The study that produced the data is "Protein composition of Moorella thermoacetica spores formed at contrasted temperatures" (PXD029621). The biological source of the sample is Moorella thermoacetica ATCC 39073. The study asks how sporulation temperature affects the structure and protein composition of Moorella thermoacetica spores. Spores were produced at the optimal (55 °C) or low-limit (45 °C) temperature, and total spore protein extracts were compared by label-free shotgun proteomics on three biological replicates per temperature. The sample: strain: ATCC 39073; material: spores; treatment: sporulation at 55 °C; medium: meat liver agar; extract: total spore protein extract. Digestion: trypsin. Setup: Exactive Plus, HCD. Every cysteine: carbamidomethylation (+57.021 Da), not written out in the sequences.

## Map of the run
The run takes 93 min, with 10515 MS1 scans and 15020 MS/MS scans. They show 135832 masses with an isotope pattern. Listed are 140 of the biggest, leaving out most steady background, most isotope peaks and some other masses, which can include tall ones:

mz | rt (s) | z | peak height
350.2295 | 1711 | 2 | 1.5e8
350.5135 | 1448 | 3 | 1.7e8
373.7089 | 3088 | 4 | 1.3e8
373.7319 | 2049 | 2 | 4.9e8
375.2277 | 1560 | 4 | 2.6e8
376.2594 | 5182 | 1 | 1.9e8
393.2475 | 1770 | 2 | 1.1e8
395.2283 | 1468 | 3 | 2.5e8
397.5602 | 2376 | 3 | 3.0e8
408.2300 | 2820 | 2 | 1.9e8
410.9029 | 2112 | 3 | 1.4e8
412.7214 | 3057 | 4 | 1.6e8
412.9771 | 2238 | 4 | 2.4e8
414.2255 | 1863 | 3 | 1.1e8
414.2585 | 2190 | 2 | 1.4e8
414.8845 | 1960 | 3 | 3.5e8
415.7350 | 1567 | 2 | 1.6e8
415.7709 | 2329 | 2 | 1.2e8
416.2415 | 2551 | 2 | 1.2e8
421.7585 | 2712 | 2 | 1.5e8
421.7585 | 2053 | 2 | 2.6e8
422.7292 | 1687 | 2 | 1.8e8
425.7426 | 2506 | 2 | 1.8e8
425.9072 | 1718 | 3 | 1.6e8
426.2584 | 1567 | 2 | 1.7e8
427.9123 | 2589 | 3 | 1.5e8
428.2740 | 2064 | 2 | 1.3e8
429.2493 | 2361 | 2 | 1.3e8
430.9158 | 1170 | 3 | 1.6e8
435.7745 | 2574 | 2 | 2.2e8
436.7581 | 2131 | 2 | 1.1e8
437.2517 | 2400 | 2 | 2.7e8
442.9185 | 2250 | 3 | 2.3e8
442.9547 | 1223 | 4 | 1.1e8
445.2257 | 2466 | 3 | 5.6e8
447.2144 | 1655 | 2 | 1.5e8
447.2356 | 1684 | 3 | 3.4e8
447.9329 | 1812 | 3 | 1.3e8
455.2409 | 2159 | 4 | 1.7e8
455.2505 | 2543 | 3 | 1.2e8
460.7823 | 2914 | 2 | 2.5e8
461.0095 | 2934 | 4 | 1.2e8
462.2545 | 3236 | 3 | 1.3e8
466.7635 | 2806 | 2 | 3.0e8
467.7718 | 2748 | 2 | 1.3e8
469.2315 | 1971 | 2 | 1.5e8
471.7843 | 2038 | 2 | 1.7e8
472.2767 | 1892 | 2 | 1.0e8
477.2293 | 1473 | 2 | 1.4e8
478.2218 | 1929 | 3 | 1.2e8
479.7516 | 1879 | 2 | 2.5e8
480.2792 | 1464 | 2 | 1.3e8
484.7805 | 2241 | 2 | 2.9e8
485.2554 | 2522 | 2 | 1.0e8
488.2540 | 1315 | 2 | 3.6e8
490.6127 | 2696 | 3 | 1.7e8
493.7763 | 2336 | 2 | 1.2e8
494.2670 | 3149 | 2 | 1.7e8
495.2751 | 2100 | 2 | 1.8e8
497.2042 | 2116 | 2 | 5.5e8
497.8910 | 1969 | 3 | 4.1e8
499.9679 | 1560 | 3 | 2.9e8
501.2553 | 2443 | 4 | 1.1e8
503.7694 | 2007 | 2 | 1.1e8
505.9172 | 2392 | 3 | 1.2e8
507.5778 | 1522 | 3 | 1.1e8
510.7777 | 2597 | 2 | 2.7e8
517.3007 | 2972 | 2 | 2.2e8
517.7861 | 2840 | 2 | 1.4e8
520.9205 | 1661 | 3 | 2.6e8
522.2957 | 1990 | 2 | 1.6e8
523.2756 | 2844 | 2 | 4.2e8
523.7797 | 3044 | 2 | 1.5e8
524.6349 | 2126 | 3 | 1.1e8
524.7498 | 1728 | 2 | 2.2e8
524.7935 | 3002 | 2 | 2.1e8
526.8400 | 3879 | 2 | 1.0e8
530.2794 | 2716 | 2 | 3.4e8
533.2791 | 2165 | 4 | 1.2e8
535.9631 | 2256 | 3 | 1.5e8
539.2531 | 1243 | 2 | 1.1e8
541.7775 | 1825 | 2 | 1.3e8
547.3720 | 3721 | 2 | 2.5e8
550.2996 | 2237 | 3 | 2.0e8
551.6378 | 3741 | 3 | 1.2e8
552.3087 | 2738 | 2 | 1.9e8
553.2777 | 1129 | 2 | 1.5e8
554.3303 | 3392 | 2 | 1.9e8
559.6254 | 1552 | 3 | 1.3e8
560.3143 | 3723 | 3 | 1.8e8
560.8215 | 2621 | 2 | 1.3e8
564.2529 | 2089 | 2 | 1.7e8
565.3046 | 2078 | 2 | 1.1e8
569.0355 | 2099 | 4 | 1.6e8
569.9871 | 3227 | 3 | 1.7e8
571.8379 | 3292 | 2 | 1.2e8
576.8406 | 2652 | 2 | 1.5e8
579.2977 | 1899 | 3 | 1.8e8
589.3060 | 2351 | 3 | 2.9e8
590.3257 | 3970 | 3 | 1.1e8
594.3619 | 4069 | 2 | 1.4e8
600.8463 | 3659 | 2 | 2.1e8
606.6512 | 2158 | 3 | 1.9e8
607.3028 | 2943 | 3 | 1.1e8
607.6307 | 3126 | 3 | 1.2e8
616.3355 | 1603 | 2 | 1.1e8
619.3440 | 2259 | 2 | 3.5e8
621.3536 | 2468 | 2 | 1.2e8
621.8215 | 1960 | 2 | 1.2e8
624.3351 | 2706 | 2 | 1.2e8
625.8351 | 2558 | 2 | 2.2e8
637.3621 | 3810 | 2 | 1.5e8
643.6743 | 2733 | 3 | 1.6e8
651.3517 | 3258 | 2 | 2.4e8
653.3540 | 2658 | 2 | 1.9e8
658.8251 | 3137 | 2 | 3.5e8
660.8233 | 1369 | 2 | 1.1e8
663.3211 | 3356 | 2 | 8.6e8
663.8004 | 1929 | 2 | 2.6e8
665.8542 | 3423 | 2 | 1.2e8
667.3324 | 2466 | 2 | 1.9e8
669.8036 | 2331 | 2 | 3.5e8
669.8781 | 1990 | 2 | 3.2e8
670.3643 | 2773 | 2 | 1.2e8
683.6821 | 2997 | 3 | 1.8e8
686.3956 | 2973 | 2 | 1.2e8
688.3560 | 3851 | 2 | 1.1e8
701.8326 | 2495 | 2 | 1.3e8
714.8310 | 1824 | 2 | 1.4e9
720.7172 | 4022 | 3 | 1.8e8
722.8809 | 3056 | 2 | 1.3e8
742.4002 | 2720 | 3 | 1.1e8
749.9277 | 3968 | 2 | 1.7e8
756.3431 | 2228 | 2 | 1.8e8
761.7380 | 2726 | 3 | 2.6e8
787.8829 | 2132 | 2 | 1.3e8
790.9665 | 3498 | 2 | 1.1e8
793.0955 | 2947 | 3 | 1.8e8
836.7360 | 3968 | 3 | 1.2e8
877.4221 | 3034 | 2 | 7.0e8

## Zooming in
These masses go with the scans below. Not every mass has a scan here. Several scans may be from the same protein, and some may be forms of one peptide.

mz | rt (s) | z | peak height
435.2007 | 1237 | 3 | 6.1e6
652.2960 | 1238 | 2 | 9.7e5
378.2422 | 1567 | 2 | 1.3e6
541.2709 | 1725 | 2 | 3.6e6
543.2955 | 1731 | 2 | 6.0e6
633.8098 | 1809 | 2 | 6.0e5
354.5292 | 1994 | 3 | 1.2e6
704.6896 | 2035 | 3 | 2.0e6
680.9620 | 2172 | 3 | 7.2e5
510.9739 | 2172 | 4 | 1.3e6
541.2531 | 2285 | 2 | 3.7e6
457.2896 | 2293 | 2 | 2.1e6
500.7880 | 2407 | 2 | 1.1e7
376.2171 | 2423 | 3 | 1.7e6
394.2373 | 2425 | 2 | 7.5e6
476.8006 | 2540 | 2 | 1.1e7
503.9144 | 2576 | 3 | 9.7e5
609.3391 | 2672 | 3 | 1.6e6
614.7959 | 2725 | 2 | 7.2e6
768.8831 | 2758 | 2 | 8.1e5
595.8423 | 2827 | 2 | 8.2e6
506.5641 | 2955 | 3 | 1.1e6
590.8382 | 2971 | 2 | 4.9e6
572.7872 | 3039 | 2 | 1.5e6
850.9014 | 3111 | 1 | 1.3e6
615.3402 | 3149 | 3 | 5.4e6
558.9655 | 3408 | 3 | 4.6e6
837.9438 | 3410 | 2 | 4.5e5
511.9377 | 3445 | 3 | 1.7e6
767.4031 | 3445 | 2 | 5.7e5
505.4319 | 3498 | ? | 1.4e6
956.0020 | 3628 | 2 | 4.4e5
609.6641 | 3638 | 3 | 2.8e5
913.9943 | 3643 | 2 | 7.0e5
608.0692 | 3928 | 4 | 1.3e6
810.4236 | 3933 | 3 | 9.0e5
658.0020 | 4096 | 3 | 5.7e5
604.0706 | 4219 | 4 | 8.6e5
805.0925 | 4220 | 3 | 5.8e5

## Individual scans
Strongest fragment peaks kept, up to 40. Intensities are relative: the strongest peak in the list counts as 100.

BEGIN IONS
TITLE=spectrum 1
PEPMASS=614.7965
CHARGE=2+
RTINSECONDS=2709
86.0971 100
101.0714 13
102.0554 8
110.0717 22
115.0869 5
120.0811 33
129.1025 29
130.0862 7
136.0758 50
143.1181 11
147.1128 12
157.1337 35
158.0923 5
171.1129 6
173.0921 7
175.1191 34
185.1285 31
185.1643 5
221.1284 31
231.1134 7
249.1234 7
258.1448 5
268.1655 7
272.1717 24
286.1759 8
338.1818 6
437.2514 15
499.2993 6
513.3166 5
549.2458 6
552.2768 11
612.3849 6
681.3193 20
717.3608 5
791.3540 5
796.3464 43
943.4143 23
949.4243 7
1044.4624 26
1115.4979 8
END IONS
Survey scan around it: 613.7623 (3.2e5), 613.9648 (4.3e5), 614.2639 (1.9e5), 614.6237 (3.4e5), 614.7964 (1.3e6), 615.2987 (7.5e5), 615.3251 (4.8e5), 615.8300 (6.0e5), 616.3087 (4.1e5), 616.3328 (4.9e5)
Fragment assignments: y1 +R = 175.1191, y2 +Y = 338.1818, y3 +V = 437.2514, y4 +D = 552.2768, y5 +E = 681.3193, y6 +D = 796.3464, y7 +F = 943.4143, y8 +T = 1044.4624, y9 +A = 1115.4979, b2 +LA = 185.1285, b3 +T = 286.1759, y1-NH3 = 158.0923, y9-H2O^2 = 549.2458, b3-H2O = 268.1655, a2 = 157.1337, internal-AT = 173.0921, internal-TF-CO = 221.1284, internal-TF-H2O = 231.1134, internal-TF = 249.1234, Imm-L/I = 86.0971, Imm-E = 102.0554, Imm-F = 120.0811, Imm-Y = 136.0758
Leading candidate: LATFDEDVYR, 0.99

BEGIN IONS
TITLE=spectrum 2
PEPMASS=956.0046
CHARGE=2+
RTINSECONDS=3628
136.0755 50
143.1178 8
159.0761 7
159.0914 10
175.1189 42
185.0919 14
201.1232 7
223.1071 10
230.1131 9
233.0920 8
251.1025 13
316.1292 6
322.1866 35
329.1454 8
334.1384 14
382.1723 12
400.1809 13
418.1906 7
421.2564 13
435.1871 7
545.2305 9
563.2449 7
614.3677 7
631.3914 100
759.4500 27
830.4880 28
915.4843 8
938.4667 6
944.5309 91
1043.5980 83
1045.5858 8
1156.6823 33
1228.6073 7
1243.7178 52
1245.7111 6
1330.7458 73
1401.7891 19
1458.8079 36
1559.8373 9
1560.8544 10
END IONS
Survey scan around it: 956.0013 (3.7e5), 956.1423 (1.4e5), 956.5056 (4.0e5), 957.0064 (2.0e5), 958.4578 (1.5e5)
Fragment assignments: y1 +R = 175.1189, y2 +F = 322.1866, y3 +V = 421.2564, y5 +PL = 631.3914, y6 +Q = 759.4500, y7 +A = 830.4880, y8 +N = 944.5309, y9 +V = 1043.5980, y10 +L = 1156.6823, y11 +S = 1243.7178, y12 +S = 1330.7458, y13 +A = 1401.7891, y14 +G = 1458.8079, b2 +YS = 251.1025, y5-NH3 = 614.3677, b2-H2O = 233.0920, b3-H2O = 334.1384, b4-H2O = 435.1871, b6-H2O = 563.2449, a2 = 223.1071, internal-TG = 159.0761, internal-SL = 201.1232, internal-TGA = 230.1131, Imm-Y = 136.0755
Leading candidate: YSTTGASSLVNAQPLVFR, 0.99

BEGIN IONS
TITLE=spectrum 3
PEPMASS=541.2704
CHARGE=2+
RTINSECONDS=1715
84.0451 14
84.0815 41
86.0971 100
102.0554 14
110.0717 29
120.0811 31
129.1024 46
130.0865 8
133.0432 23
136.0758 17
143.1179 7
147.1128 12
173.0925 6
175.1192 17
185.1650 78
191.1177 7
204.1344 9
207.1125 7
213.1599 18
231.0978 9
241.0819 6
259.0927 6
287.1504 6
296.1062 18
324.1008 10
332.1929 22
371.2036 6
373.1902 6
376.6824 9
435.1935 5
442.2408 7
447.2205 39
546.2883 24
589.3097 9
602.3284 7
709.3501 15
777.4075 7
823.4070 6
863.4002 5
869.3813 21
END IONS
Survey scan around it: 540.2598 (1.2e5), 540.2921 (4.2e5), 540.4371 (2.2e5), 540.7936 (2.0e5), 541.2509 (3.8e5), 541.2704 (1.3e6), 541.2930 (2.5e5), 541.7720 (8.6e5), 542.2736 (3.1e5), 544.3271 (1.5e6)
Fragment assignments: y1 +K = 147.1128, y2 +G = 204.1344, y4 +GA = 332.1929, y5 +N(+0.98) = 447.2205, y6 +V = 546.2883, y7 +Y = 709.3501, y8 +C = 869.3813, y8^2 = 435.1935, b2 +LV = 213.1599, b3 +C = 373.1902, y1-H2O = 129.1024, y1-NH3 = 130.0865, a2 = 185.1650, internal-CY-CO = 296.1062, internal-CY = 324.1008, Imm-K-NH3 = 84.0815, Imm-L/I = 86.0971, Imm-C(cam) = 133.0432, Imm-Y = 136.0758
Leading candidate: LVCYVN(+0.98)GAGK, 0.99

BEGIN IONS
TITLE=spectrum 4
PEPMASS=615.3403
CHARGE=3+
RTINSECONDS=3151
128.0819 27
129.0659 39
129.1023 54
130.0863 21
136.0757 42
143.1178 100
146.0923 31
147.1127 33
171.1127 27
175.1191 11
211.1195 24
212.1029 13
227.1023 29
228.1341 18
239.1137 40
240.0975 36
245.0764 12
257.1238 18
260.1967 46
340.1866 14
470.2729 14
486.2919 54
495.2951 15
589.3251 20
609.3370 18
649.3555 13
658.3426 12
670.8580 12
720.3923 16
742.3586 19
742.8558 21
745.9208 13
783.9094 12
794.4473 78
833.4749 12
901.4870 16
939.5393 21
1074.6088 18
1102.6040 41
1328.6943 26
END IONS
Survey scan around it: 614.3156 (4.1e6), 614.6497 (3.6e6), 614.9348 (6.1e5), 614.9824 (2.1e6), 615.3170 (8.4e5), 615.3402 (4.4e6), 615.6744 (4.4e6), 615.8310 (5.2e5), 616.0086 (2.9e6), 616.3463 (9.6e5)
Fragment assignments: y1 +K = 147.1127, y2 +L = 260.1967, y4 +PE = 486.2919, y5 +Y = 649.3555, y6 +A = 720.3923, y7 +L = 833.4749, y13^2 = 745.9208, y14^2 +P = 794.4473, b2 +QQ = 257.1238, y1-H2O = 129.1023, y1-NH3 = 130.0863, b2-H2O = 239.1137, b2-NH3 = 240.0975, b11-H2O^2 = 589.3251, b12-H2O^2 = 670.8580, b14-H2O^2 = 783.9094, precursor-H2O^3 = 609.3370, internal-AG = 129.0659, internal-PE = 227.1023, internal-PEL = 340.1866, Imm-Y = 136.0757
Leading candidate: QQPAGRPYILAYPELK, 0.99

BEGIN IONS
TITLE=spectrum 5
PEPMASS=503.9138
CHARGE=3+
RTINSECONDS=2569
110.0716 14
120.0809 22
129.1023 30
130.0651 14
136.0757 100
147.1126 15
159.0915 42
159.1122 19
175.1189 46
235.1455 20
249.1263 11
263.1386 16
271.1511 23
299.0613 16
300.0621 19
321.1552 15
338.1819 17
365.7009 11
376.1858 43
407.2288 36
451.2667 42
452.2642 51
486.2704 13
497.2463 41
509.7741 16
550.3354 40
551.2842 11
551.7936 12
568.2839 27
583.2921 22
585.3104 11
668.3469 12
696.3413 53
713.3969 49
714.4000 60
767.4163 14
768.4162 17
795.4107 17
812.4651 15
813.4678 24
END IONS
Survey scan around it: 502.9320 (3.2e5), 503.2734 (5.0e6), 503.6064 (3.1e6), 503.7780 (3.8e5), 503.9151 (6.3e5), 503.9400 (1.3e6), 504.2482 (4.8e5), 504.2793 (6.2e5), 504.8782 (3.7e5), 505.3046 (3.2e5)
Fragment assignments: y1 +R = 175.1189, y7^2 = 452.2642, y8^2 +D = 509.7741, y9^2 +M(+15.99) = 583.2921, y11-NH3^2 = 696.3413, Imm-F = 120.0809, Imm-W = 159.0915
Leading candidate: TGWM(+15.99)DTPVQFRR, 0.90
Probably mixed in: RNPEAQVYVLYR/3 at m/z 503.27, with b2 = 271.1511, y2 = 338.1819, y3 = 451.2667, b4 = 497.2463, y4 = 550.3354, b5 = 568.2839, y5 = 713.3969, b7 = 795.4107, y6 = 812.4651

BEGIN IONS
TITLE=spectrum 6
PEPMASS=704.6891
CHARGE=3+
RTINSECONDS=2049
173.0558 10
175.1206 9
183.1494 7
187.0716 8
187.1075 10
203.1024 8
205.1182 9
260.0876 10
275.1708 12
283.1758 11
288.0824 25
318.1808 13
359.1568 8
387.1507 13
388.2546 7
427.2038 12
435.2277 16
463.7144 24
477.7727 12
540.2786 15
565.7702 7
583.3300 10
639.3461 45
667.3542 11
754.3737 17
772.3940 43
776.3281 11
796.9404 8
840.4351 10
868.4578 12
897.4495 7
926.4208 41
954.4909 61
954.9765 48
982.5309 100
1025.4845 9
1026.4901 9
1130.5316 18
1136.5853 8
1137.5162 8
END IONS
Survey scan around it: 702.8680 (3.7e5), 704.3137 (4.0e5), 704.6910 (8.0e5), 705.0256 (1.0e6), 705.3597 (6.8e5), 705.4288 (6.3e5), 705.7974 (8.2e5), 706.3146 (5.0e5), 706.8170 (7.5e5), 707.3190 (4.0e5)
Fragment assignments: y2 +VS = 205.1182, y12 = 1130.5316, y12^2 = 565.7702, b2 +TT = 203.1024, b7 = 772.3940, b8^2 +P = 435.2277, b9 +L = 982.5309, b17^2 = 868.4578, y2-H2O = 187.1075, y4-H2O = 359.1568, internal-DG = 173.0558, internal-GE = 187.0716, internal-PGK = 283.1758, internal-DGD = 288.0824, internal-VDGD = 387.1507, internal-PGKEGA = 540.2786
Leading candidate: TTNLRGEPLPGKEGAVDGDVS, 0.90

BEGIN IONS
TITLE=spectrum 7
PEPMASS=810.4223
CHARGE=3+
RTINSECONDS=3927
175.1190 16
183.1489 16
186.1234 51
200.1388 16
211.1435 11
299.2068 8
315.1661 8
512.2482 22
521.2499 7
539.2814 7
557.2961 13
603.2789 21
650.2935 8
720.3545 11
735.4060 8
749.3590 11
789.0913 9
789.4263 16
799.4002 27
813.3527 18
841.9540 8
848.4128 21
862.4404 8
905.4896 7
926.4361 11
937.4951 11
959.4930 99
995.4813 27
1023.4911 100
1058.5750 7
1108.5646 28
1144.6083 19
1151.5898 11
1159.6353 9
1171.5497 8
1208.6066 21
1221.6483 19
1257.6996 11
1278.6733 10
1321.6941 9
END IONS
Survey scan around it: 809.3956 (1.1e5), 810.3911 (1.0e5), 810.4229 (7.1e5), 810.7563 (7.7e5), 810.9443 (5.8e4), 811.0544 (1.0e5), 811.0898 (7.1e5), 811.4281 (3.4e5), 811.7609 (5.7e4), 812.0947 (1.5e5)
Fragment assignments: y1 +R = 175.1190, y4 +QM(+15.99)A = 521.2499, y5 +E = 650.2935, y6 +Y = 813.3527, y7 +L = 926.4361, y8 +P = 1023.4911, y8^2 = 512.2482, y9 +K = 1151.5898, y10 +G = 1208.6066, y11 +L = 1321.6941, b2 +KA = 200.1388, b3 +D = 315.1661, b5 +EI = 557.2961, b6 +Y = 720.3545, b7 +Q = 848.4128, b8 +F = 995.4813, b9 +L = 1108.5646, b10 +L = 1221.6483, b11 +G = 1278.6733, y6-CH4SO = 749.3590, y7-CH4SO = 862.4404, y8-CH4SO = 959.4930, y10-CH4SO = 1144.6083, y11-CH4SO = 1257.6996, b5-H2O = 539.2814, precursor-CH4SO^3 = 789.0913, internal-PL-CO = 183.1489, internal-GK = 186.1234, internal-PL = 211.1435, internal-LGK = 299.2068, precursor-CH4SO^3 13C = 789.4263
Leading candidate: KADEIYQFLLGKPLYEQM(+15.99)AR, 0.99

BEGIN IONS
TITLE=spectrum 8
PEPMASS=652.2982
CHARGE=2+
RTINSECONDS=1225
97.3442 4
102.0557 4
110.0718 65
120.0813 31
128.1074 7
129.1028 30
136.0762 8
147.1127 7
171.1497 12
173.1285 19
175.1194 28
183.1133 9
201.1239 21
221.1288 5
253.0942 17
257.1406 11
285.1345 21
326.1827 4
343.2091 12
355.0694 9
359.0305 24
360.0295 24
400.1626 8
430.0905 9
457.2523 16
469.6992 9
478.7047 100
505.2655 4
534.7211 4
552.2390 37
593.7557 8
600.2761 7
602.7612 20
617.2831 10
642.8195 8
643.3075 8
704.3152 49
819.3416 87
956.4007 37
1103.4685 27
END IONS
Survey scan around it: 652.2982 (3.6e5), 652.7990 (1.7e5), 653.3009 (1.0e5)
Fragment assignments: y1 +R = 175.1194, y3 +PA = 343.2091, y4 +N = 457.2523, y5 +C = 617.2831, y6 +S = 704.3152, y7 +D = 819.3416, y8 +H = 956.4007, y8^2 = 478.7047, y9 +F = 1103.4685, y9^2 = 552.2390, y10^2 +T = 602.7612, b2 +VT = 201.1239, b5 +FHD = 600.2761, y3-NH3 = 326.1827, y8-H2O^2 = 469.6992, y10-H2O^2 = 593.7557, b2-H2O = 183.1133, a2 = 173.1285, internal-HD = 253.0942, internal-FH-CO = 257.1406, internal-FH = 285.1345, internal-FHD = 400.1626, Imm-H = 110.0718, Imm-F = 120.0813
Leading candidate: VTFHDSCNPAR, 0.99

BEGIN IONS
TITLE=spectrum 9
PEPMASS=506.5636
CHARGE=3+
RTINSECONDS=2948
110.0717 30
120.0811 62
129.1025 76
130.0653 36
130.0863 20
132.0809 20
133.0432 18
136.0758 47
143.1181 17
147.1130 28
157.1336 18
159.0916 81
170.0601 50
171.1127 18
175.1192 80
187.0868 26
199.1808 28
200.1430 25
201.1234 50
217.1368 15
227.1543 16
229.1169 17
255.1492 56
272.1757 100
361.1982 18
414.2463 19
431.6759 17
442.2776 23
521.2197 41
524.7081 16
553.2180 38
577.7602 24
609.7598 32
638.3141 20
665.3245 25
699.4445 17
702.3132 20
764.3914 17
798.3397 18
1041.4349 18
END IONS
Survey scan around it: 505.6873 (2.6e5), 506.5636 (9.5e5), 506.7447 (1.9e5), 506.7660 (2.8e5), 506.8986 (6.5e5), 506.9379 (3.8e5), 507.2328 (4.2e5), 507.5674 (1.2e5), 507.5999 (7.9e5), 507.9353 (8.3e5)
Fragment assignments: y1 +R = 175.1192, y2 +W = 361.1982, y5 +GHM(+15.99) = 702.3132, y6^2 +C = 431.6759, y8^2 +GE = 524.7081, y9^2 +G = 553.2180, y10^2 +L = 609.7598, y5-CH4SO = 638.3141, y9-CH4SO = 1041.4349, y9-CH4SO^2 = 521.2197, y10-CH4SO^2 = 577.7602, a2 = 272.1757, Imm-H = 110.0717, Imm-C(cam) = 133.0432, Imm-W = 159.0916
Leading candidate: WILGGECGHM(+15.99)WR, 0.99

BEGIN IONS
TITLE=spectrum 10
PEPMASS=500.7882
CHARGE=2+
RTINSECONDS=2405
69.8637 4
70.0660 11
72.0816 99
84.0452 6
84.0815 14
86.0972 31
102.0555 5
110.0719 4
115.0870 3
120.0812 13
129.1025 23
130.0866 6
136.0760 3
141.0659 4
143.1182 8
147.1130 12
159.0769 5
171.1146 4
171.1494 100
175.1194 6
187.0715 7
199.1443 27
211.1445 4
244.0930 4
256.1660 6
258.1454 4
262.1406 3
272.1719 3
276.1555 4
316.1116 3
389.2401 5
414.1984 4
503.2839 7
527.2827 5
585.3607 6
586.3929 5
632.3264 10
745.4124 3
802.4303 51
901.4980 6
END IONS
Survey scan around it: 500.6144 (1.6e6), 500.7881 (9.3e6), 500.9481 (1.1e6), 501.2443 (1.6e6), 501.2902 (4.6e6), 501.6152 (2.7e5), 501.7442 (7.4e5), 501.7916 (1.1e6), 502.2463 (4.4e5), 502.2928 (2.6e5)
Fragment assignments: y1 +K = 147.1130, y2 +E = 276.1555, y3 +L = 389.2401, y4 +N = 503.2839, y5 +E = 632.3264, y6 +I = 745.4124, y7 +G = 802.4303, y8 +V = 901.4980, b2 +VV = 199.1443, b3 +G = 256.1660, y1-H2O = 129.1025, y1-NH3 = 130.0866, y2-H2O = 258.1454, a2 = 171.1494, internal-GI-CO = 143.1182, internal-GI = 171.1146, internal-EN = 244.0930, internal-GIEN = 414.1984, Imm-V = 72.0816, Imm-E-H2O = 84.0452, Imm-K-NH3 = 84.0815, Imm-L/I = 86.0972, Imm-E = 102.0555
Leading candidate: VVGIENLEK, 0.99

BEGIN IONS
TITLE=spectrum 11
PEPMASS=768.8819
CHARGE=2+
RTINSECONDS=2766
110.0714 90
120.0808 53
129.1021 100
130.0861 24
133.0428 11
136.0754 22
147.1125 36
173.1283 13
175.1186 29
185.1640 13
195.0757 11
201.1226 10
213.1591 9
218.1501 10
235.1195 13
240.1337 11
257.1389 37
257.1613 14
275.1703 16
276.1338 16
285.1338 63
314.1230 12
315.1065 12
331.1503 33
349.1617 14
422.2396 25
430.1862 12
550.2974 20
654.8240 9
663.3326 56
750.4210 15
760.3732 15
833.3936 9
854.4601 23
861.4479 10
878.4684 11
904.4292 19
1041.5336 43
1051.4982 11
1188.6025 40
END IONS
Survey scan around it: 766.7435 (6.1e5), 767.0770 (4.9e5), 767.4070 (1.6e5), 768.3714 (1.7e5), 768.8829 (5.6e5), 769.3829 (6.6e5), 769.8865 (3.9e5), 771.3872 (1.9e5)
Fragment assignments: y1 +K = 147.1125, y2 +Q = 275.1703, y3 +F = 422.2396, y5 +GA = 550.2974, y7 +SL = 750.4210, y8 +Q = 878.4684, y9 +Y = 1041.5336, y10 +F = 1188.6025, y11^2 +H = 663.3326, b3 +NPH = 349.1617, y1-H2O = 129.1021, y1-NH3 = 130.0861, y2-H2O = 257.1613, y8-NH3 = 861.4479, y11-NH3^2 = 654.8240, b2-NH3 = 195.0757, b3-H2O = 331.1503, precursor-NH3^2 = 760.3732, internal-SL-CO = 173.1283, internal-SL = 201.1226, internal-PH = 235.1195, internal-HF-CO = 257.1389, internal-FQ = 276.1338, internal-HF = 285.1338, Imm-H = 110.0714, Imm-F = 120.0808, Imm-Y = 136.0754
Leading candidate: NPHFYQSLGAFQK, 0.99

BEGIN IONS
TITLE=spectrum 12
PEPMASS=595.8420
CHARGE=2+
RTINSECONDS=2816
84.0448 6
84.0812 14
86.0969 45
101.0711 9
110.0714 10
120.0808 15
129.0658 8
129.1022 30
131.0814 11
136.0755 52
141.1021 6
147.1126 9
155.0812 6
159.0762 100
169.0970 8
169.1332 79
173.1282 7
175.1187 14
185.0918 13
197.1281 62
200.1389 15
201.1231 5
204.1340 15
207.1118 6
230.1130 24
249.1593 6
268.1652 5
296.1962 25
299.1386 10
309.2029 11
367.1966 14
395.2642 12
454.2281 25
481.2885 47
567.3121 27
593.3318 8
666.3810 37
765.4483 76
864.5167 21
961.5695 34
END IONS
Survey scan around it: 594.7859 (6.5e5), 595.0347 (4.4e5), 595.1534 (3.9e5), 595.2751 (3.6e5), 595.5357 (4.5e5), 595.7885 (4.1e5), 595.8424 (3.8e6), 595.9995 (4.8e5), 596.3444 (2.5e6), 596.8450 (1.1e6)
Fragment assignments: y1 +K = 147.1126, y2 +G = 204.1340, y3 +Y = 367.1966, y4 +S = 454.2281, y5 +L = 567.3121, y6 +V = 666.3810, y7 +V = 765.4483, y8 +V = 864.5167, y9 +P = 961.5695, y9^2 = 481.2885, b2 +TG = 159.0762, b3 +A = 230.1130, y1-H2O = 129.1022, a2 = 131.0814, internal-GA-CO = 101.0711, internal-GA = 129.0658, internal-AP-CO = 141.1021, internal-AP = 169.0970, internal-PV-CO = 169.1332, internal-LS-CO = 173.1282, internal-PV = 197.1281, internal-LS = 201.1231, internal-APV = 268.1652, internal-PVV = 296.1962, internal-PVVV = 395.2642, Imm-K-NH3 = 84.0812, Imm-L/I = 86.0969, Imm-Y = 136.0755
Leading candidate: TGAPVVVLSYGK, 0.99

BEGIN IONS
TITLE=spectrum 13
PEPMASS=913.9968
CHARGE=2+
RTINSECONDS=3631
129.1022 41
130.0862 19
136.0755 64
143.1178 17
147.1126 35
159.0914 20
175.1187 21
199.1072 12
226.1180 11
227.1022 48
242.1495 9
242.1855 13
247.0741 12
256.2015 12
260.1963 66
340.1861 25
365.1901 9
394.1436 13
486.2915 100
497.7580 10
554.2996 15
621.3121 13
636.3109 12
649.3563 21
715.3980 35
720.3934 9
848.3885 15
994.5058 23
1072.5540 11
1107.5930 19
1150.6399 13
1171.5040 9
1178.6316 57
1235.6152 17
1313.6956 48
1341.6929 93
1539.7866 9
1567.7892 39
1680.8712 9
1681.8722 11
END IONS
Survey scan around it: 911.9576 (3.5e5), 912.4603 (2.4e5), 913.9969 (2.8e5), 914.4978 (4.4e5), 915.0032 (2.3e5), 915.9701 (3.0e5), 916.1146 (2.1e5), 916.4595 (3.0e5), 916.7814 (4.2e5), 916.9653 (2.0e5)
Relative to scan 4, the neutral mass is about 17.02 Da lighter. Shared peaks include scan 4's y1, y2, y4, y5 and y6.
Fragment assignments: y1 +K = 147.1126, y2 +L = 260.1963, y4 +PE = 486.2915, y5 +Y = 649.3563, y6 +A = 720.3934, b6 = 621.3121, b9 +PYI = 994.5058, b9^2 = 497.7580, b10 +L = 1107.5930, b10^2 = 554.2996, b11 +A = 1178.6316, b12 +Y = 1341.6929, b14 +PE = 1567.7892, b15 +L = 1680.8712, y1-H2O = 129.1022, y1-NH3 = 130.0862, y2-H2O = 242.1855, a11 = 1150.6399, a12 = 1313.6956, a14 = 1539.7866, internal-PE-CO = 199.1072, internal-QP = 226.1180, internal-PE = 227.1022, internal-PEL = 340.1861, Imm-Y = 136.0755, b15 13C = 1681.8722
Leading candidate: (-17.03)-QQPAGRPYILAYPELK, 0.90
Probably mixed in: MDFAQYEEVPASIAEK/2 at m/z 914.43, with b2 = 247.0741, b3 = 394.1436, y7 = 715.3980, y10 = 1072.5540, y11 = 1235.6152

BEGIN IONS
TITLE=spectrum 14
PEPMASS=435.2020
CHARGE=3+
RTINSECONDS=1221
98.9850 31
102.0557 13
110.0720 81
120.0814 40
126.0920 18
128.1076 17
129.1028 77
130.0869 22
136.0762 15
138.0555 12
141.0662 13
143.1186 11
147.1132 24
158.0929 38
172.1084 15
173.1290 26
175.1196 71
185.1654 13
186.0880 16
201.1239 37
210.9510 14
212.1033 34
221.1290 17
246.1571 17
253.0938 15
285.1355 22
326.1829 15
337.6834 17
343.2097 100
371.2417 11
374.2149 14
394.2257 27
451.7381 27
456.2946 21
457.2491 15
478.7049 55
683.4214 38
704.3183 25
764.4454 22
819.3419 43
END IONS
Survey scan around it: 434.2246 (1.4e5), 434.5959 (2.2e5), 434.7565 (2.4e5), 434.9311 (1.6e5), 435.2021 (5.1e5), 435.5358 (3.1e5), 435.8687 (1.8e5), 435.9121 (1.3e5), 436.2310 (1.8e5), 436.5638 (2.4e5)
The same neutral mass as scan 8, in a different charge state and at about the same time. Recurring here: that scan's b2, y1, y3, y4, y6, y7 and y8^2.
Fragment assignments: y1 +R = 175.1196, y2 +A = 246.1571, y3 +P = 343.2097, y3^2 = 172.1084, y4 +N = 457.2491, y6 +SC = 704.3183, y7 +D = 819.3419, y8^2 +H = 478.7049, b2 +VT = 201.1239, y1-NH3 = 158.0929, y3-NH3 = 326.1829, a2 = 173.1290, internal-NP = 212.1033, internal-HD = 253.0938, internal-FH = 285.1355, Imm-H = 110.0720, Imm-F = 120.0814
Leading candidate: VTFHDSCNPAR, 0.90

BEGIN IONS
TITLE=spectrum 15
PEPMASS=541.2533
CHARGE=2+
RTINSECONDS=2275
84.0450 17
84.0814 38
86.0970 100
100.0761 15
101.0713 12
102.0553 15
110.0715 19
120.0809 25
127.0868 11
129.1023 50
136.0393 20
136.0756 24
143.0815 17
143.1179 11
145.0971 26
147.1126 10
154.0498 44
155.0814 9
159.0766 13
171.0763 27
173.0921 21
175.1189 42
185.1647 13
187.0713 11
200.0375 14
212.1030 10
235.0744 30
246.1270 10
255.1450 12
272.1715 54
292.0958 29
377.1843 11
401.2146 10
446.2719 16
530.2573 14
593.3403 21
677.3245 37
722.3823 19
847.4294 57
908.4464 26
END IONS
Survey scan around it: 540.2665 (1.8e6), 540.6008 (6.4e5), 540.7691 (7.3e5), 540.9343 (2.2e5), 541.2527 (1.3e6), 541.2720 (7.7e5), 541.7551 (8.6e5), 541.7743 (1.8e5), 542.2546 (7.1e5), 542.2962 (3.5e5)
Fragment assignments: y1 +R = 175.1189, y2 +P = 272.1715, y3 +E = 401.2146, y4 +E = 530.2573, y5 +F = 677.3245, y7 +GL = 847.4294, b2 +SM(+15.99) = 235.0744, b3 +G = 292.0958, y2-NH3 = 255.1450, b2-CH4SO = 171.0763, Imm-E-H2O = 84.0450, Imm-L/I = 86.0970, Imm-E = 102.0553, Imm-F = 120.0809
Leading candidate: SM(+15.99)GLFEEPR, 0.99

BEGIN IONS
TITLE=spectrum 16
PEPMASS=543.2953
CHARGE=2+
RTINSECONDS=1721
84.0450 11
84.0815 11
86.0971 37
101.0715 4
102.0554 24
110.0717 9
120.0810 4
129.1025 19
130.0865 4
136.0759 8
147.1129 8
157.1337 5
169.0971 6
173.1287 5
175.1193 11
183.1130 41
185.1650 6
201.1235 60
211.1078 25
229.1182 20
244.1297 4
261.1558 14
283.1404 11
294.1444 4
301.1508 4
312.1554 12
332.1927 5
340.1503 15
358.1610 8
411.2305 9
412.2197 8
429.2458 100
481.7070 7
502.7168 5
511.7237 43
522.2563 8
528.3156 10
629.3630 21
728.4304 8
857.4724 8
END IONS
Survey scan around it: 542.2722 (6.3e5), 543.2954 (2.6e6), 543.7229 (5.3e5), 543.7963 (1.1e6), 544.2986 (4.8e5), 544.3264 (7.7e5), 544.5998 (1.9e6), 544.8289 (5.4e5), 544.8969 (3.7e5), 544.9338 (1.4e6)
Fragment assignments: y1 +K = 147.1129, y2 +N = 261.1558, y3 +A = 332.1927, y4 +P = 429.2458, y5 +V = 528.3156, y6 +T = 629.3630, y7 +V = 728.4304, y8 +E = 857.4724, b2 +EV = 229.1182, b3 +E = 358.1610, y1-H2O = 129.1025, y1-NH3 = 130.0865, y2-NH3 = 244.1297, y4-NH3 = 412.2197, b2-H2O = 211.1078, b3-H2O = 340.1503, a1 = 102.0554, a2 = 201.1235, internal-PA = 169.0971, internal-PAN = 283.1404, Imm-E-H2O = 84.0450, Imm-K-NH3 = 84.0815
Leading candidate: EVEVTVPANK, 0.99

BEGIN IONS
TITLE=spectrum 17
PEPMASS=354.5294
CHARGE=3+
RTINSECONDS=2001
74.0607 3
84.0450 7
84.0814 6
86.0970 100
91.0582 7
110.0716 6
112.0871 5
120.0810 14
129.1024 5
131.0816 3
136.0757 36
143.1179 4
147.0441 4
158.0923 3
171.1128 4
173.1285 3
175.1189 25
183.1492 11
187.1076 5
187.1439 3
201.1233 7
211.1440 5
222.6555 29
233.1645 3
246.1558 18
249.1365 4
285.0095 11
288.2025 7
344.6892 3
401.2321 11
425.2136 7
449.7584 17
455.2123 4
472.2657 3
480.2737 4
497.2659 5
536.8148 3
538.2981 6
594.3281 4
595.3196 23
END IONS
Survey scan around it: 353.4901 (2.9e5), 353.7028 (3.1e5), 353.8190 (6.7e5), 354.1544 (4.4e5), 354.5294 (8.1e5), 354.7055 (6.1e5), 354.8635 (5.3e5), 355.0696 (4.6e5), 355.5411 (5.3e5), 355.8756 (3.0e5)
Fragment assignments: y1 +R = 175.1189, y3^2 +IR = 222.6555, y5^2 +ED = 344.6892, y6^2 +L = 401.2321, y7^2 +P = 449.7584, y1-NH3 = 158.0923, internal-PL-CO = 183.1492, internal-PL = 211.1440, internal-PLED = 455.2123, Imm-E-H2O = 84.0450, Imm-L/I = 86.0970, Imm-R-NH3 = 112.0871, Imm-Y = 136.0757
Leading candidate: YPLEDIRR, 0.99

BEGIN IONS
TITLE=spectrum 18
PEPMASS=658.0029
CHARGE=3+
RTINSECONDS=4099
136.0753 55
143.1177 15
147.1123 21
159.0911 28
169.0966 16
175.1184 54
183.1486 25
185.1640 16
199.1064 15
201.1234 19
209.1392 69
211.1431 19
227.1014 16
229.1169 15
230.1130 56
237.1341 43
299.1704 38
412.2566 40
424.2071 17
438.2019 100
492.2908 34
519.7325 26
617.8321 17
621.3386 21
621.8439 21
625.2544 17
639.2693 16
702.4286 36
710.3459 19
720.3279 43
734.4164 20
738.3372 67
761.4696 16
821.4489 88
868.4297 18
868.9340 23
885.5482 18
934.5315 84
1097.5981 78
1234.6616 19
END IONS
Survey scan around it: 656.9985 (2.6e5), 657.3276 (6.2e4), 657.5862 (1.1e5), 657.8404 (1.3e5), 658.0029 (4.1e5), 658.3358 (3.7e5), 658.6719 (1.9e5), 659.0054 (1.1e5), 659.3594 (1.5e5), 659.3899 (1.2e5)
Fragment assignments: y1 +R = 175.1184, y4 +GLF = 492.2908, y5 +E = 621.3386, y6 +L = 734.4164, y7 +S = 821.4489, y8 +L = 934.5315, y9 +Y = 1097.5981, y10 +H = 1234.6616, y10^2 = 617.8321, y15^2 = 868.4297, b2 +HV = 237.1341, b6 = 625.2544, b7 +L = 738.3372, b8^2 +H = 438.2019, b9^2 +Y = 519.7325, b7-H2O = 720.3279, a2 = 209.1392, a7 = 710.3459, internal-SL = 201.1234, Imm-Y = 136.0753, y15^2 13C = 868.9340
Leading candidate: HVDADSLHYLSLEGLFR, 0.99

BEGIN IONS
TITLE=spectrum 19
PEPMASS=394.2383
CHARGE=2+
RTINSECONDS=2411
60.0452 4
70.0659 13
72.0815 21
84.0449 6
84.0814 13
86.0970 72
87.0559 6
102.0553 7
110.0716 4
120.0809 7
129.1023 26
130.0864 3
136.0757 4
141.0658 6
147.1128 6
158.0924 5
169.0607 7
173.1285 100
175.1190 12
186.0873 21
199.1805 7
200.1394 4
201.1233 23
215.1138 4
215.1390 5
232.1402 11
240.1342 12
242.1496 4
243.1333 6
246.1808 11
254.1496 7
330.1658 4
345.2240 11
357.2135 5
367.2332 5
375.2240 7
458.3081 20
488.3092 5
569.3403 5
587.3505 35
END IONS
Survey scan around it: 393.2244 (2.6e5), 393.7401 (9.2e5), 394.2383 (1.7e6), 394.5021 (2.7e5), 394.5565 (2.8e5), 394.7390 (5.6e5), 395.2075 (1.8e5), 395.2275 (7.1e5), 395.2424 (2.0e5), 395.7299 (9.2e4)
Fragment assignments: y1 +R = 175.1190, y2 +G = 232.1402, y3 +I = 345.2240, y4 +L = 458.3081, y5 +E = 587.3505, b2 +SL = 201.1233, b3 +E = 330.1658, y1-NH3 = 158.0924, y2-NH3 = 215.1138, y5-H2O = 569.3403, a1 = 60.0452, a2 = 173.1285, internal-LE-CO = 215.1390, internal-LE = 243.1333, Imm-E-H2O = 84.0449, Imm-L/I = 86.0970, Imm-E = 102.0553
Leading candidate: SLELIGR, 0.99

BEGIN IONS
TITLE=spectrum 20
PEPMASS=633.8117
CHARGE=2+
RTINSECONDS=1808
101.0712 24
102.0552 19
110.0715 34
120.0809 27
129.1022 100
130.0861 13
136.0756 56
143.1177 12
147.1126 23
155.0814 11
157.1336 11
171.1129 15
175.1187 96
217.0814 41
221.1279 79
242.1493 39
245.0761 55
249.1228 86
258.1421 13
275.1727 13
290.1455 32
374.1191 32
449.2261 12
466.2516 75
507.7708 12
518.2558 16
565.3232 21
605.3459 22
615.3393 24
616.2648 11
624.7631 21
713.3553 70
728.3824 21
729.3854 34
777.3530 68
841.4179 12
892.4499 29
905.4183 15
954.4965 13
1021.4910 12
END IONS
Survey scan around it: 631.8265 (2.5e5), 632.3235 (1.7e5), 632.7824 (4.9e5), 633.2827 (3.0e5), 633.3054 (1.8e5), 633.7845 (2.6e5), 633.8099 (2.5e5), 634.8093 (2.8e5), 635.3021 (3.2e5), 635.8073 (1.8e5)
Fragment assignments: y1 +R = 175.1187, y6 = 777.3530, y7 +Q = 905.4183, b2 +TF = 249.1228, y6-CH4SO = 713.3553, y7-CH4SO = 841.4179, y8-CH4SO = 954.4965, a2 = 221.1279, Imm-Q = 101.0712, Imm-E = 102.0552, Imm-F = 120.0809
Leading candidate: TFIQPTQEM(+15.99)R, 0.90

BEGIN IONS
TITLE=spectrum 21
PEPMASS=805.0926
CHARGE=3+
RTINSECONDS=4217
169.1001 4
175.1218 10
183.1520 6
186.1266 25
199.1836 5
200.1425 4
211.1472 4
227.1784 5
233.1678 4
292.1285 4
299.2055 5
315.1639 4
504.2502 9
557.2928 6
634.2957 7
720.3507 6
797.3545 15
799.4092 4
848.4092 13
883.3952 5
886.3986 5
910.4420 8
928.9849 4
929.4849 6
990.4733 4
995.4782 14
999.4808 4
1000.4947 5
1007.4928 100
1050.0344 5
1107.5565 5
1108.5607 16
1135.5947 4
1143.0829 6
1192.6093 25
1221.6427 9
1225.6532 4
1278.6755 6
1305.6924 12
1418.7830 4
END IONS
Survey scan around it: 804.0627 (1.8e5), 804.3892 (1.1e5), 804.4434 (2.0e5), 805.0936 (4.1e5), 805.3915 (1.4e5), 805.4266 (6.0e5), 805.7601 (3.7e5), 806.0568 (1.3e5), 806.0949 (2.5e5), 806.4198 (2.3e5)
Against scan 7, the neutral mass is about 15.99 Da lighter. Shared peaks include that scan's b5, b6, b7, b8, b9, b10, b11 and y1. Shifted by that mass, divided by the ion's charge: that scan's y5 to 634.2957, y6 to 797.3545, y7 to 910.4420, y8 to 1007.4928, y8^2 to 504.2502.
Fragment assignments: y1 +R = 175.1218, y5 = 634.2957, y6 +Y = 797.3545, y7 +L = 910.4420, y8 +P = 1007.4928, y8^2 = 504.2502, y9 +K = 1135.5947, y10 +G = 1192.6093, y11 +L = 1305.6924, y12 +L = 1418.7830, y15^2 +YQF = 928.9849, y17^2 +EI = 1050.0344, y18^2 +D = 1107.5565, y19^2 +A = 1143.0829, b2 +KA = 200.1425, b3 +D = 315.1639, b5 +EI = 557.2928, b6 +Y = 720.3507, b7 +Q = 848.4092, b8 +F = 995.4782, b9 +L = 1108.5607, b10 +L = 1221.6427, b11 +G = 1278.6755, y8-NH3 = 990.4733, precursor-NH3^3 = 799.4092, internal-YQ = 292.1285, internal-LGK = 299.2055, y15^2 13C = 929.4849
Leading candidate: KADEIYQFLLGKPLYEQMAR, 0.99

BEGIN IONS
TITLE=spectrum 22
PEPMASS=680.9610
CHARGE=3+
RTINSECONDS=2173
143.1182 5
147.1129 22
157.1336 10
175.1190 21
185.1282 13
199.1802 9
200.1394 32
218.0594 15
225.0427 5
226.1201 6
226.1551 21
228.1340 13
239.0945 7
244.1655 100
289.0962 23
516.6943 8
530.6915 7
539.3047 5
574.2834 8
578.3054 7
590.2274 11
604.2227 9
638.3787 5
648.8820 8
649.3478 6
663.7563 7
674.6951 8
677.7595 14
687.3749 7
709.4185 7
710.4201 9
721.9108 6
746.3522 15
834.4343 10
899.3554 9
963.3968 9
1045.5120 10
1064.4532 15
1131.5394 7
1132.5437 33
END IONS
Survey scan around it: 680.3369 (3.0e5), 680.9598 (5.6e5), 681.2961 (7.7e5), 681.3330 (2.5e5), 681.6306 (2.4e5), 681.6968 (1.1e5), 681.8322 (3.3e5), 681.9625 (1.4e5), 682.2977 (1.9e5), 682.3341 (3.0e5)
Fragment assignments: y1 +K = 147.1129, y2 +P = 244.1655, y6 = 574.2834, y8 +FI = 834.4343, b2 +CG = 218.0594, b3 +A = 289.0962, b9^2 = 530.6915, b10^2 +F = 604.2227, b11^2 +F = 677.7595, b16^2 = 899.3554, y2-H2O = 226.1551
Leading candidate: CGACADKCHFFIGTGDPK, 0.90

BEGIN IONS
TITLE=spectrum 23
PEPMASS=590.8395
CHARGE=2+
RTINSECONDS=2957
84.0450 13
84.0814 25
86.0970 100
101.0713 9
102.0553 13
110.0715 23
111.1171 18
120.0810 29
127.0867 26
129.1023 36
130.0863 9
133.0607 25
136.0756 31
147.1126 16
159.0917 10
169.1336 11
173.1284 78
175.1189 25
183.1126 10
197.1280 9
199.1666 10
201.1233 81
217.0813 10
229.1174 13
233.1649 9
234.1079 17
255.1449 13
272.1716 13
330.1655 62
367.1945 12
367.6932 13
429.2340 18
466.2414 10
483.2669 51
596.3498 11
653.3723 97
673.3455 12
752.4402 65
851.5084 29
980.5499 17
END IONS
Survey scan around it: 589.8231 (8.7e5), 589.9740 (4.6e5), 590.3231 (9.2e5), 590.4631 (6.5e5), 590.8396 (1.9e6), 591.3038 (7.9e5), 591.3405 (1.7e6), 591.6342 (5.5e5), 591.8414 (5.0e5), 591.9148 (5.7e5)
Fragment assignments: y1 +R = 175.1189, y2 +P = 272.1716, y4 +PN = 483.2669, y5 +L = 596.3498, y6 +G = 653.3723, y7 +V = 752.4402, y8 +V = 851.5084, y9 +E = 980.5499, b2 +SL = 201.1233, b3 +E = 330.1655, b4 +V = 429.2340, y2-NH3 = 255.1449, y4-NH3 = 466.2414, b2-H2O = 183.1126, a2 = 173.1284, internal-EV = 229.1174, Imm-E-H2O = 84.0450, Imm-L/I = 86.0970, Imm-E = 102.0553
Leading candidate: SLEVVGLPNPR, 0.99

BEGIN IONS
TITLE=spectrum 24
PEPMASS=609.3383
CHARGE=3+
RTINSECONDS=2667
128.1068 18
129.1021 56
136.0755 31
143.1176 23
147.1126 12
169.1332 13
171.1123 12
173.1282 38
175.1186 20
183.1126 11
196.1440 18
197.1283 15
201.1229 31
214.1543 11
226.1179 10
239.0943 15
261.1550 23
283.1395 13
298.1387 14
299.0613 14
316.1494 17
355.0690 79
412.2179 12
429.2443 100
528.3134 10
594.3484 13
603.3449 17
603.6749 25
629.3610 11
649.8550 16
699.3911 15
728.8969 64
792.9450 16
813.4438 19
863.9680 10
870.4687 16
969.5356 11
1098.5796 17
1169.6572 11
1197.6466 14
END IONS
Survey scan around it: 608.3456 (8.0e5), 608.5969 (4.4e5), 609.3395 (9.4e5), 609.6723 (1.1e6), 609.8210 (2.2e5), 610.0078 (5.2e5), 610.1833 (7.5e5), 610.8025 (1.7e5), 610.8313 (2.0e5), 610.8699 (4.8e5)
Against scan 16, the neutral mass is about 740.42 Da heavier. Recurring here: scan 16's y1, y2, y4 and y6. Moved by the same mass: scan 16's b2 to 969.5356 (b9 here), b3 to 1098.5796 (b10 here).
Fragment assignments: y1 +K = 147.1126, y2 +N = 261.1550, y4 +PA = 429.2443, y6 +TV = 629.3610, y15^2 = 813.4438, y16^2 +T = 863.9680, b2 +VT = 201.1229, b3 +D = 316.1494, b8 = 870.4687, b9 +V = 969.5356, b10 +E = 1098.5796, b11 +V = 1197.6466, b12^2 +T = 649.8550, b13^2 +V = 699.3911, y1-H2O = 129.1021, y4-NH3 = 412.2179, b2-H2O = 183.1126, b3-H2O = 298.1387, a2 = 173.1282, a11 = 1169.6572, internal-VP-CO = 169.1332, internal-VP = 197.1283, internal-PAN = 283.1395
Leading candidate: VTDLVGREVEVTVPANK, 0.99

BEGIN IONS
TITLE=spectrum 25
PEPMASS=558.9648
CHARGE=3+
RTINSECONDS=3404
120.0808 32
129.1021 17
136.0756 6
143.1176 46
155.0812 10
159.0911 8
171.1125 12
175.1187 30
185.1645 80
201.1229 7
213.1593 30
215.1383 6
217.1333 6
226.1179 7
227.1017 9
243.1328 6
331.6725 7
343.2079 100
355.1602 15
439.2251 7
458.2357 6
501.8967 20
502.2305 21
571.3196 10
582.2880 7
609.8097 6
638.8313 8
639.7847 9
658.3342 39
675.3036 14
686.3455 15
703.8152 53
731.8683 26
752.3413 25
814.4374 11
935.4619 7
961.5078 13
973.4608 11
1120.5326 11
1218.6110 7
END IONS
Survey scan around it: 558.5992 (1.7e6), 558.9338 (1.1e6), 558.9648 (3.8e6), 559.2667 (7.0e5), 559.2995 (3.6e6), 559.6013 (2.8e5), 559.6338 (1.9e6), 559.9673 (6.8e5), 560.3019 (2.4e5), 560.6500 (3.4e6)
Fragment assignments: y1 +R = 175.1187, y3 +PA = 343.2079, y4 +D = 458.2357, y5 +I = 571.3196, y6 +D = 686.3455, y7 +K = 814.4374, y8 +F = 961.5078, y10 +EQ = 1218.6110, y10^2 = 609.8097, y11^2 +P = 658.3342, y11^3 = 439.2251, y12^2 +F = 731.8683, b2 +VI = 213.1593, a2 = 185.1645, internal-PE = 227.1017, internal-PEQ = 355.1602, internal-FPEQ = 502.2305, Imm-F = 120.0808
Leading candidate: VIFPEQFKDIDPAR, 0.99

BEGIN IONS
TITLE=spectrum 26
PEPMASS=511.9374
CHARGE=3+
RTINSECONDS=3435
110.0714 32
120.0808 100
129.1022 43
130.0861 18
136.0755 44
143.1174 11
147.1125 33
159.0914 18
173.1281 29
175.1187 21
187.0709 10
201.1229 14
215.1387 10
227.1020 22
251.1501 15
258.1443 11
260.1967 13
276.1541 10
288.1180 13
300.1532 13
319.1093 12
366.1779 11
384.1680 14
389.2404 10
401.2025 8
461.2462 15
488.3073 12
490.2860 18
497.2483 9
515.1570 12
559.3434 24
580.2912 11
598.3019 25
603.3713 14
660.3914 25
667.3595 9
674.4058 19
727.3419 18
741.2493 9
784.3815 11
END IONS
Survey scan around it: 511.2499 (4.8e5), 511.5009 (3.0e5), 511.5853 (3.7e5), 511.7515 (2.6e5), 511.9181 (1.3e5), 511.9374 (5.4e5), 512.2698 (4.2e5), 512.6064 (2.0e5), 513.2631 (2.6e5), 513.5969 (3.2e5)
Fragment assignments: y1 +K = 147.1125, y2 +I = 260.1967, y4 +DL = 488.3073, y5 +A = 559.3434, y6 +T = 660.3914, b3 +M(+15.99)VH = 384.1680, b4 +I = 497.2483, b5 +T = 598.3019, b6 +E = 727.3419, y1-H2O = 129.1022, y1-NH3 = 130.0861, b5-H2O = 580.2912, internal-AD = 187.0709, internal-IT = 215.1387, internal-HI = 251.1501, internal-TAD = 288.1180, internal-ADL = 300.1532, internal-TADL = 401.2025, Imm-H = 110.0714, Imm-F = 120.0808
Leading candidate: M(+15.99)VHITEFTADLIK, 0.99

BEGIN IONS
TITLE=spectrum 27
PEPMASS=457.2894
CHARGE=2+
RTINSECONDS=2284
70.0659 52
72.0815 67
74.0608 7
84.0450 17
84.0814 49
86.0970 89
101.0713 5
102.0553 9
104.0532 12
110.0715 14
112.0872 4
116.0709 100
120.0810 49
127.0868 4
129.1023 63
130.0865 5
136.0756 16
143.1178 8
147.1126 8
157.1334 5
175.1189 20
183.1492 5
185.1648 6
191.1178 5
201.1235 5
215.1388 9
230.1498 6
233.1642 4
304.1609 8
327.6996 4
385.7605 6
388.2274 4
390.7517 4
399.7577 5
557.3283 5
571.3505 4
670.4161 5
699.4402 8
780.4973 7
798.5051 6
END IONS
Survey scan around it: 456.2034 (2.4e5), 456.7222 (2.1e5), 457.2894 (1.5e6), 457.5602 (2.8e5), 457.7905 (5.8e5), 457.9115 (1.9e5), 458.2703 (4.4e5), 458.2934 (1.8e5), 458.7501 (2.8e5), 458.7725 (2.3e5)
Fragment assignments: y1 +P = 116.0709, y2 +V = 215.1388, b5 = 571.3505, b6 +K = 699.4402, b7 +V = 798.5051, b7^2 = 399.7577, b7-H2O = 780.4973, b7-H2O^2 = 390.7517, internal-TK = 230.1498, Imm-P = 70.0659, Imm-V = 72.0815, Imm-T = 74.0608, Imm-K-NH3 = 84.0814, Imm-L/I = 86.0970
Leading candidate: KLDLTKVP, 0.90

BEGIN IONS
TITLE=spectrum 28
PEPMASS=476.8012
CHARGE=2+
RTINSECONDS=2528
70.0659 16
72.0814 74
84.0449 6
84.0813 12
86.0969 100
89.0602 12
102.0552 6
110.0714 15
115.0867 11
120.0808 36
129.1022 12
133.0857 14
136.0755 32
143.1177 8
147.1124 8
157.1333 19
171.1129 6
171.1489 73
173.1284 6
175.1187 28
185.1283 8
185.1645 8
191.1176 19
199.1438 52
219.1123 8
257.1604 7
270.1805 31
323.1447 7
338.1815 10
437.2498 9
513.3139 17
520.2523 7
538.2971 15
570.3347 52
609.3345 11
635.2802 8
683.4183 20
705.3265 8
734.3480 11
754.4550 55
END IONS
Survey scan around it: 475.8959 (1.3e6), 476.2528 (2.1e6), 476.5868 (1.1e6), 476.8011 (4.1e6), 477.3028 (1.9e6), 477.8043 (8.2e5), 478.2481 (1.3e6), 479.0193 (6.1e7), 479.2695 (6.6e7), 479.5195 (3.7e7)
Fragment assignments: y1 +R = 175.1187, y5 = 513.3139, y5^2 = 257.1604, y6 +G = 570.3347, y7 +I = 683.4183, y8 +A = 754.4550, b2 +VV = 199.1438, b3 +A = 270.1805, a2 = 171.1489, internal-VA-CO = 143.1177, internal-AI-CO = 157.1333, internal-VA = 171.1129, internal-AI = 185.1283, Imm-P = 70.0659, Imm-V = 72.0814, Imm-L/I = 86.0969
Leading candidate: VVAIGPGALR, 0.99

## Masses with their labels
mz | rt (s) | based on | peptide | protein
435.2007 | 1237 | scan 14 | VTFHDSCNPAR | Putative sulfite reductase-associated electron transfer protein DsrK (Q2RI27)
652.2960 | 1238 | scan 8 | VTFHDSCNPAR | Putative sulfite reductase-associated electron transfer protein DsrK (Q2RI27)
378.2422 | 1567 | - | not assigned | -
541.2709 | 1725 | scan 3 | LVCYVN(+0.98)GAGK | Periplasmic binding protein (Q2RIG3)
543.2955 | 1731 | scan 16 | EVEVTVPANK | Periplasmic binding protein (Q2RIG3)
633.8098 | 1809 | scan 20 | TFIQPTQEM(+15.99)R | purF
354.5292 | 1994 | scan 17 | YPLEDIRR | purF
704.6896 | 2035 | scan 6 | TTNLRGEPLPGKEGAVDGDVS | Putative sulfite reductase-associated electron transfer protein DsrK (Q2RI27)
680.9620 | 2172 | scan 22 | CGACADKCHFFIGTGDPK | Putative sulfite reductase-associated electron transfer protein DsrK (Q2RI27)
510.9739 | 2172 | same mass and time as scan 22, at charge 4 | CGACADKCHFFIGTGDPK | Putative sulfite reductase-associated electron transfer protein DsrK (Q2RI27)
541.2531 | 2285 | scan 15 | SM(+15.99)GLFEEPR | Putative sulfite reductase-associated electron transfer protein DsrK (Q2RI27)
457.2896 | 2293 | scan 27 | KLDLTKVP | Periplasmic binding protein (Q2RIG3)
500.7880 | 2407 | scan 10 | VVGIENLEK | Periplasmic binding protein (Q2RIG3)
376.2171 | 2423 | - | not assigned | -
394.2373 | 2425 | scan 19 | SLELIGR | Periplasmic binding protein (Q2RIG3)
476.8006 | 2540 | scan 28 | VVAIGPGALR | Periplasmic binding protein (Q2RIG3)
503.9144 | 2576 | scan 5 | TGWM(+15.99)DTPVQFRR | Putative sulfite reductase-associated electron transfer protein DsrK (Q2RI27)
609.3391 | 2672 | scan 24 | VTDLVGREVEVTVPANK | Periplasmic binding protein (Q2RIG3)
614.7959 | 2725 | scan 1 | LATFDEDVYR | Periplasmic binding protein (Q2RIG3)
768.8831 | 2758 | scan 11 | NPHFYQSLGAFQK | Periplasmic binding protein (Q2RIG3)
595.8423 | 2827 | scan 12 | TGAPVVVLSYGK | Periplasmic binding protein (Q2RIG3)
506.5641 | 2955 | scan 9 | WILGGECGHM(+15.99)WR | Putative sulfite reductase-associated electron transfer protein DsrK (Q2RI27)
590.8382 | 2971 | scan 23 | SLEVVGLPNPR | Putative sulfite reductase-associated electron transfer protein DsrK (Q2RI27)
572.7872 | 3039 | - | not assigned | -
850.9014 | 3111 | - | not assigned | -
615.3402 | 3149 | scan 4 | QQPAGRPYILAYPELK | Periplasmic binding protein (Q2RIG3)
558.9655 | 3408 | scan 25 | VIFPEQFKDIDPAR | Periplasmic binding protein (Q2RIG3)
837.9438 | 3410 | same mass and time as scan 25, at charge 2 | VIFPEQFKDIDPAR | Periplasmic binding protein (Q2RIG3)
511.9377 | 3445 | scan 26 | M(+15.99)VHITEFTADLIK | Putative sulfite reductase-associated electron transfer protein DsrK (Q2RI27)
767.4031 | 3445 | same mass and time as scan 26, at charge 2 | M(+15.99)VHITEFTADLIK | Putative sulfite reductase-associated electron transfer protein DsrK (Q2RI27)
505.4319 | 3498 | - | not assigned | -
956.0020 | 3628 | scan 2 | YSTTGASSLVNAQPLVFR | purF
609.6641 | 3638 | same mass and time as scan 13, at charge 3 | (-17.03)-QQPAGRPYILAYPELK | Periplasmic binding protein (Q2RIG3)
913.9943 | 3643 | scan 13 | (-17.03)-QQPAGRPYILAYPELK | Periplasmic binding protein (Q2RIG3)
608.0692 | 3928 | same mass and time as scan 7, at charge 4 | KADEIYQFLLGKPLYEQM(+15.99)AR | Periplasmic binding protein (Q2RIG3)
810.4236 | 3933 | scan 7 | KADEIYQFLLGKPLYEQM(+15.99)AR | Periplasmic binding protein (Q2RIG3)
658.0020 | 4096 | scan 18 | HVDADSLHYLSLEGLFR | purF
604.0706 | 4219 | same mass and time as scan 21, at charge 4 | KADEIYQFLLGKPLYEQMAR | Periplasmic binding protein (Q2RIG3)
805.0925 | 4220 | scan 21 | KADEIYQFLLGKPLYEQMAR | Periplasmic binding protein (Q2RIG3)

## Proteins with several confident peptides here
- Scans 1, 3, 4, 7, 10, 11, 12, 13, 16, 19, 21, 24, 25, 27 and 28: 13 peptides of Periplasmic binding protein (Moth_1466, Q2RIG3). These scans cover residues 37-98, 143-171, 281-293, 322-355 and 362-369 of its 369 residues.
- Scans 2, 17, 18 and 20: 4 peptides of Amidophosphoribosyltransferase (purF, Q2RGU6). These scans cover residues 81-98, 319-328 and 406-430 of its 465 residues.
- Scans 5, 6, 8, 9, 14, 15, 22, 23 and 26: 8 peptides of Putative sulfite reductase-associated electron transfer protein DsrK (Moth_1606, Q2RI27). These scans cover residues 20-31, 42-52, 95-112, 320-331, 367-379, 395-414 and 521-541 of its 541 residues.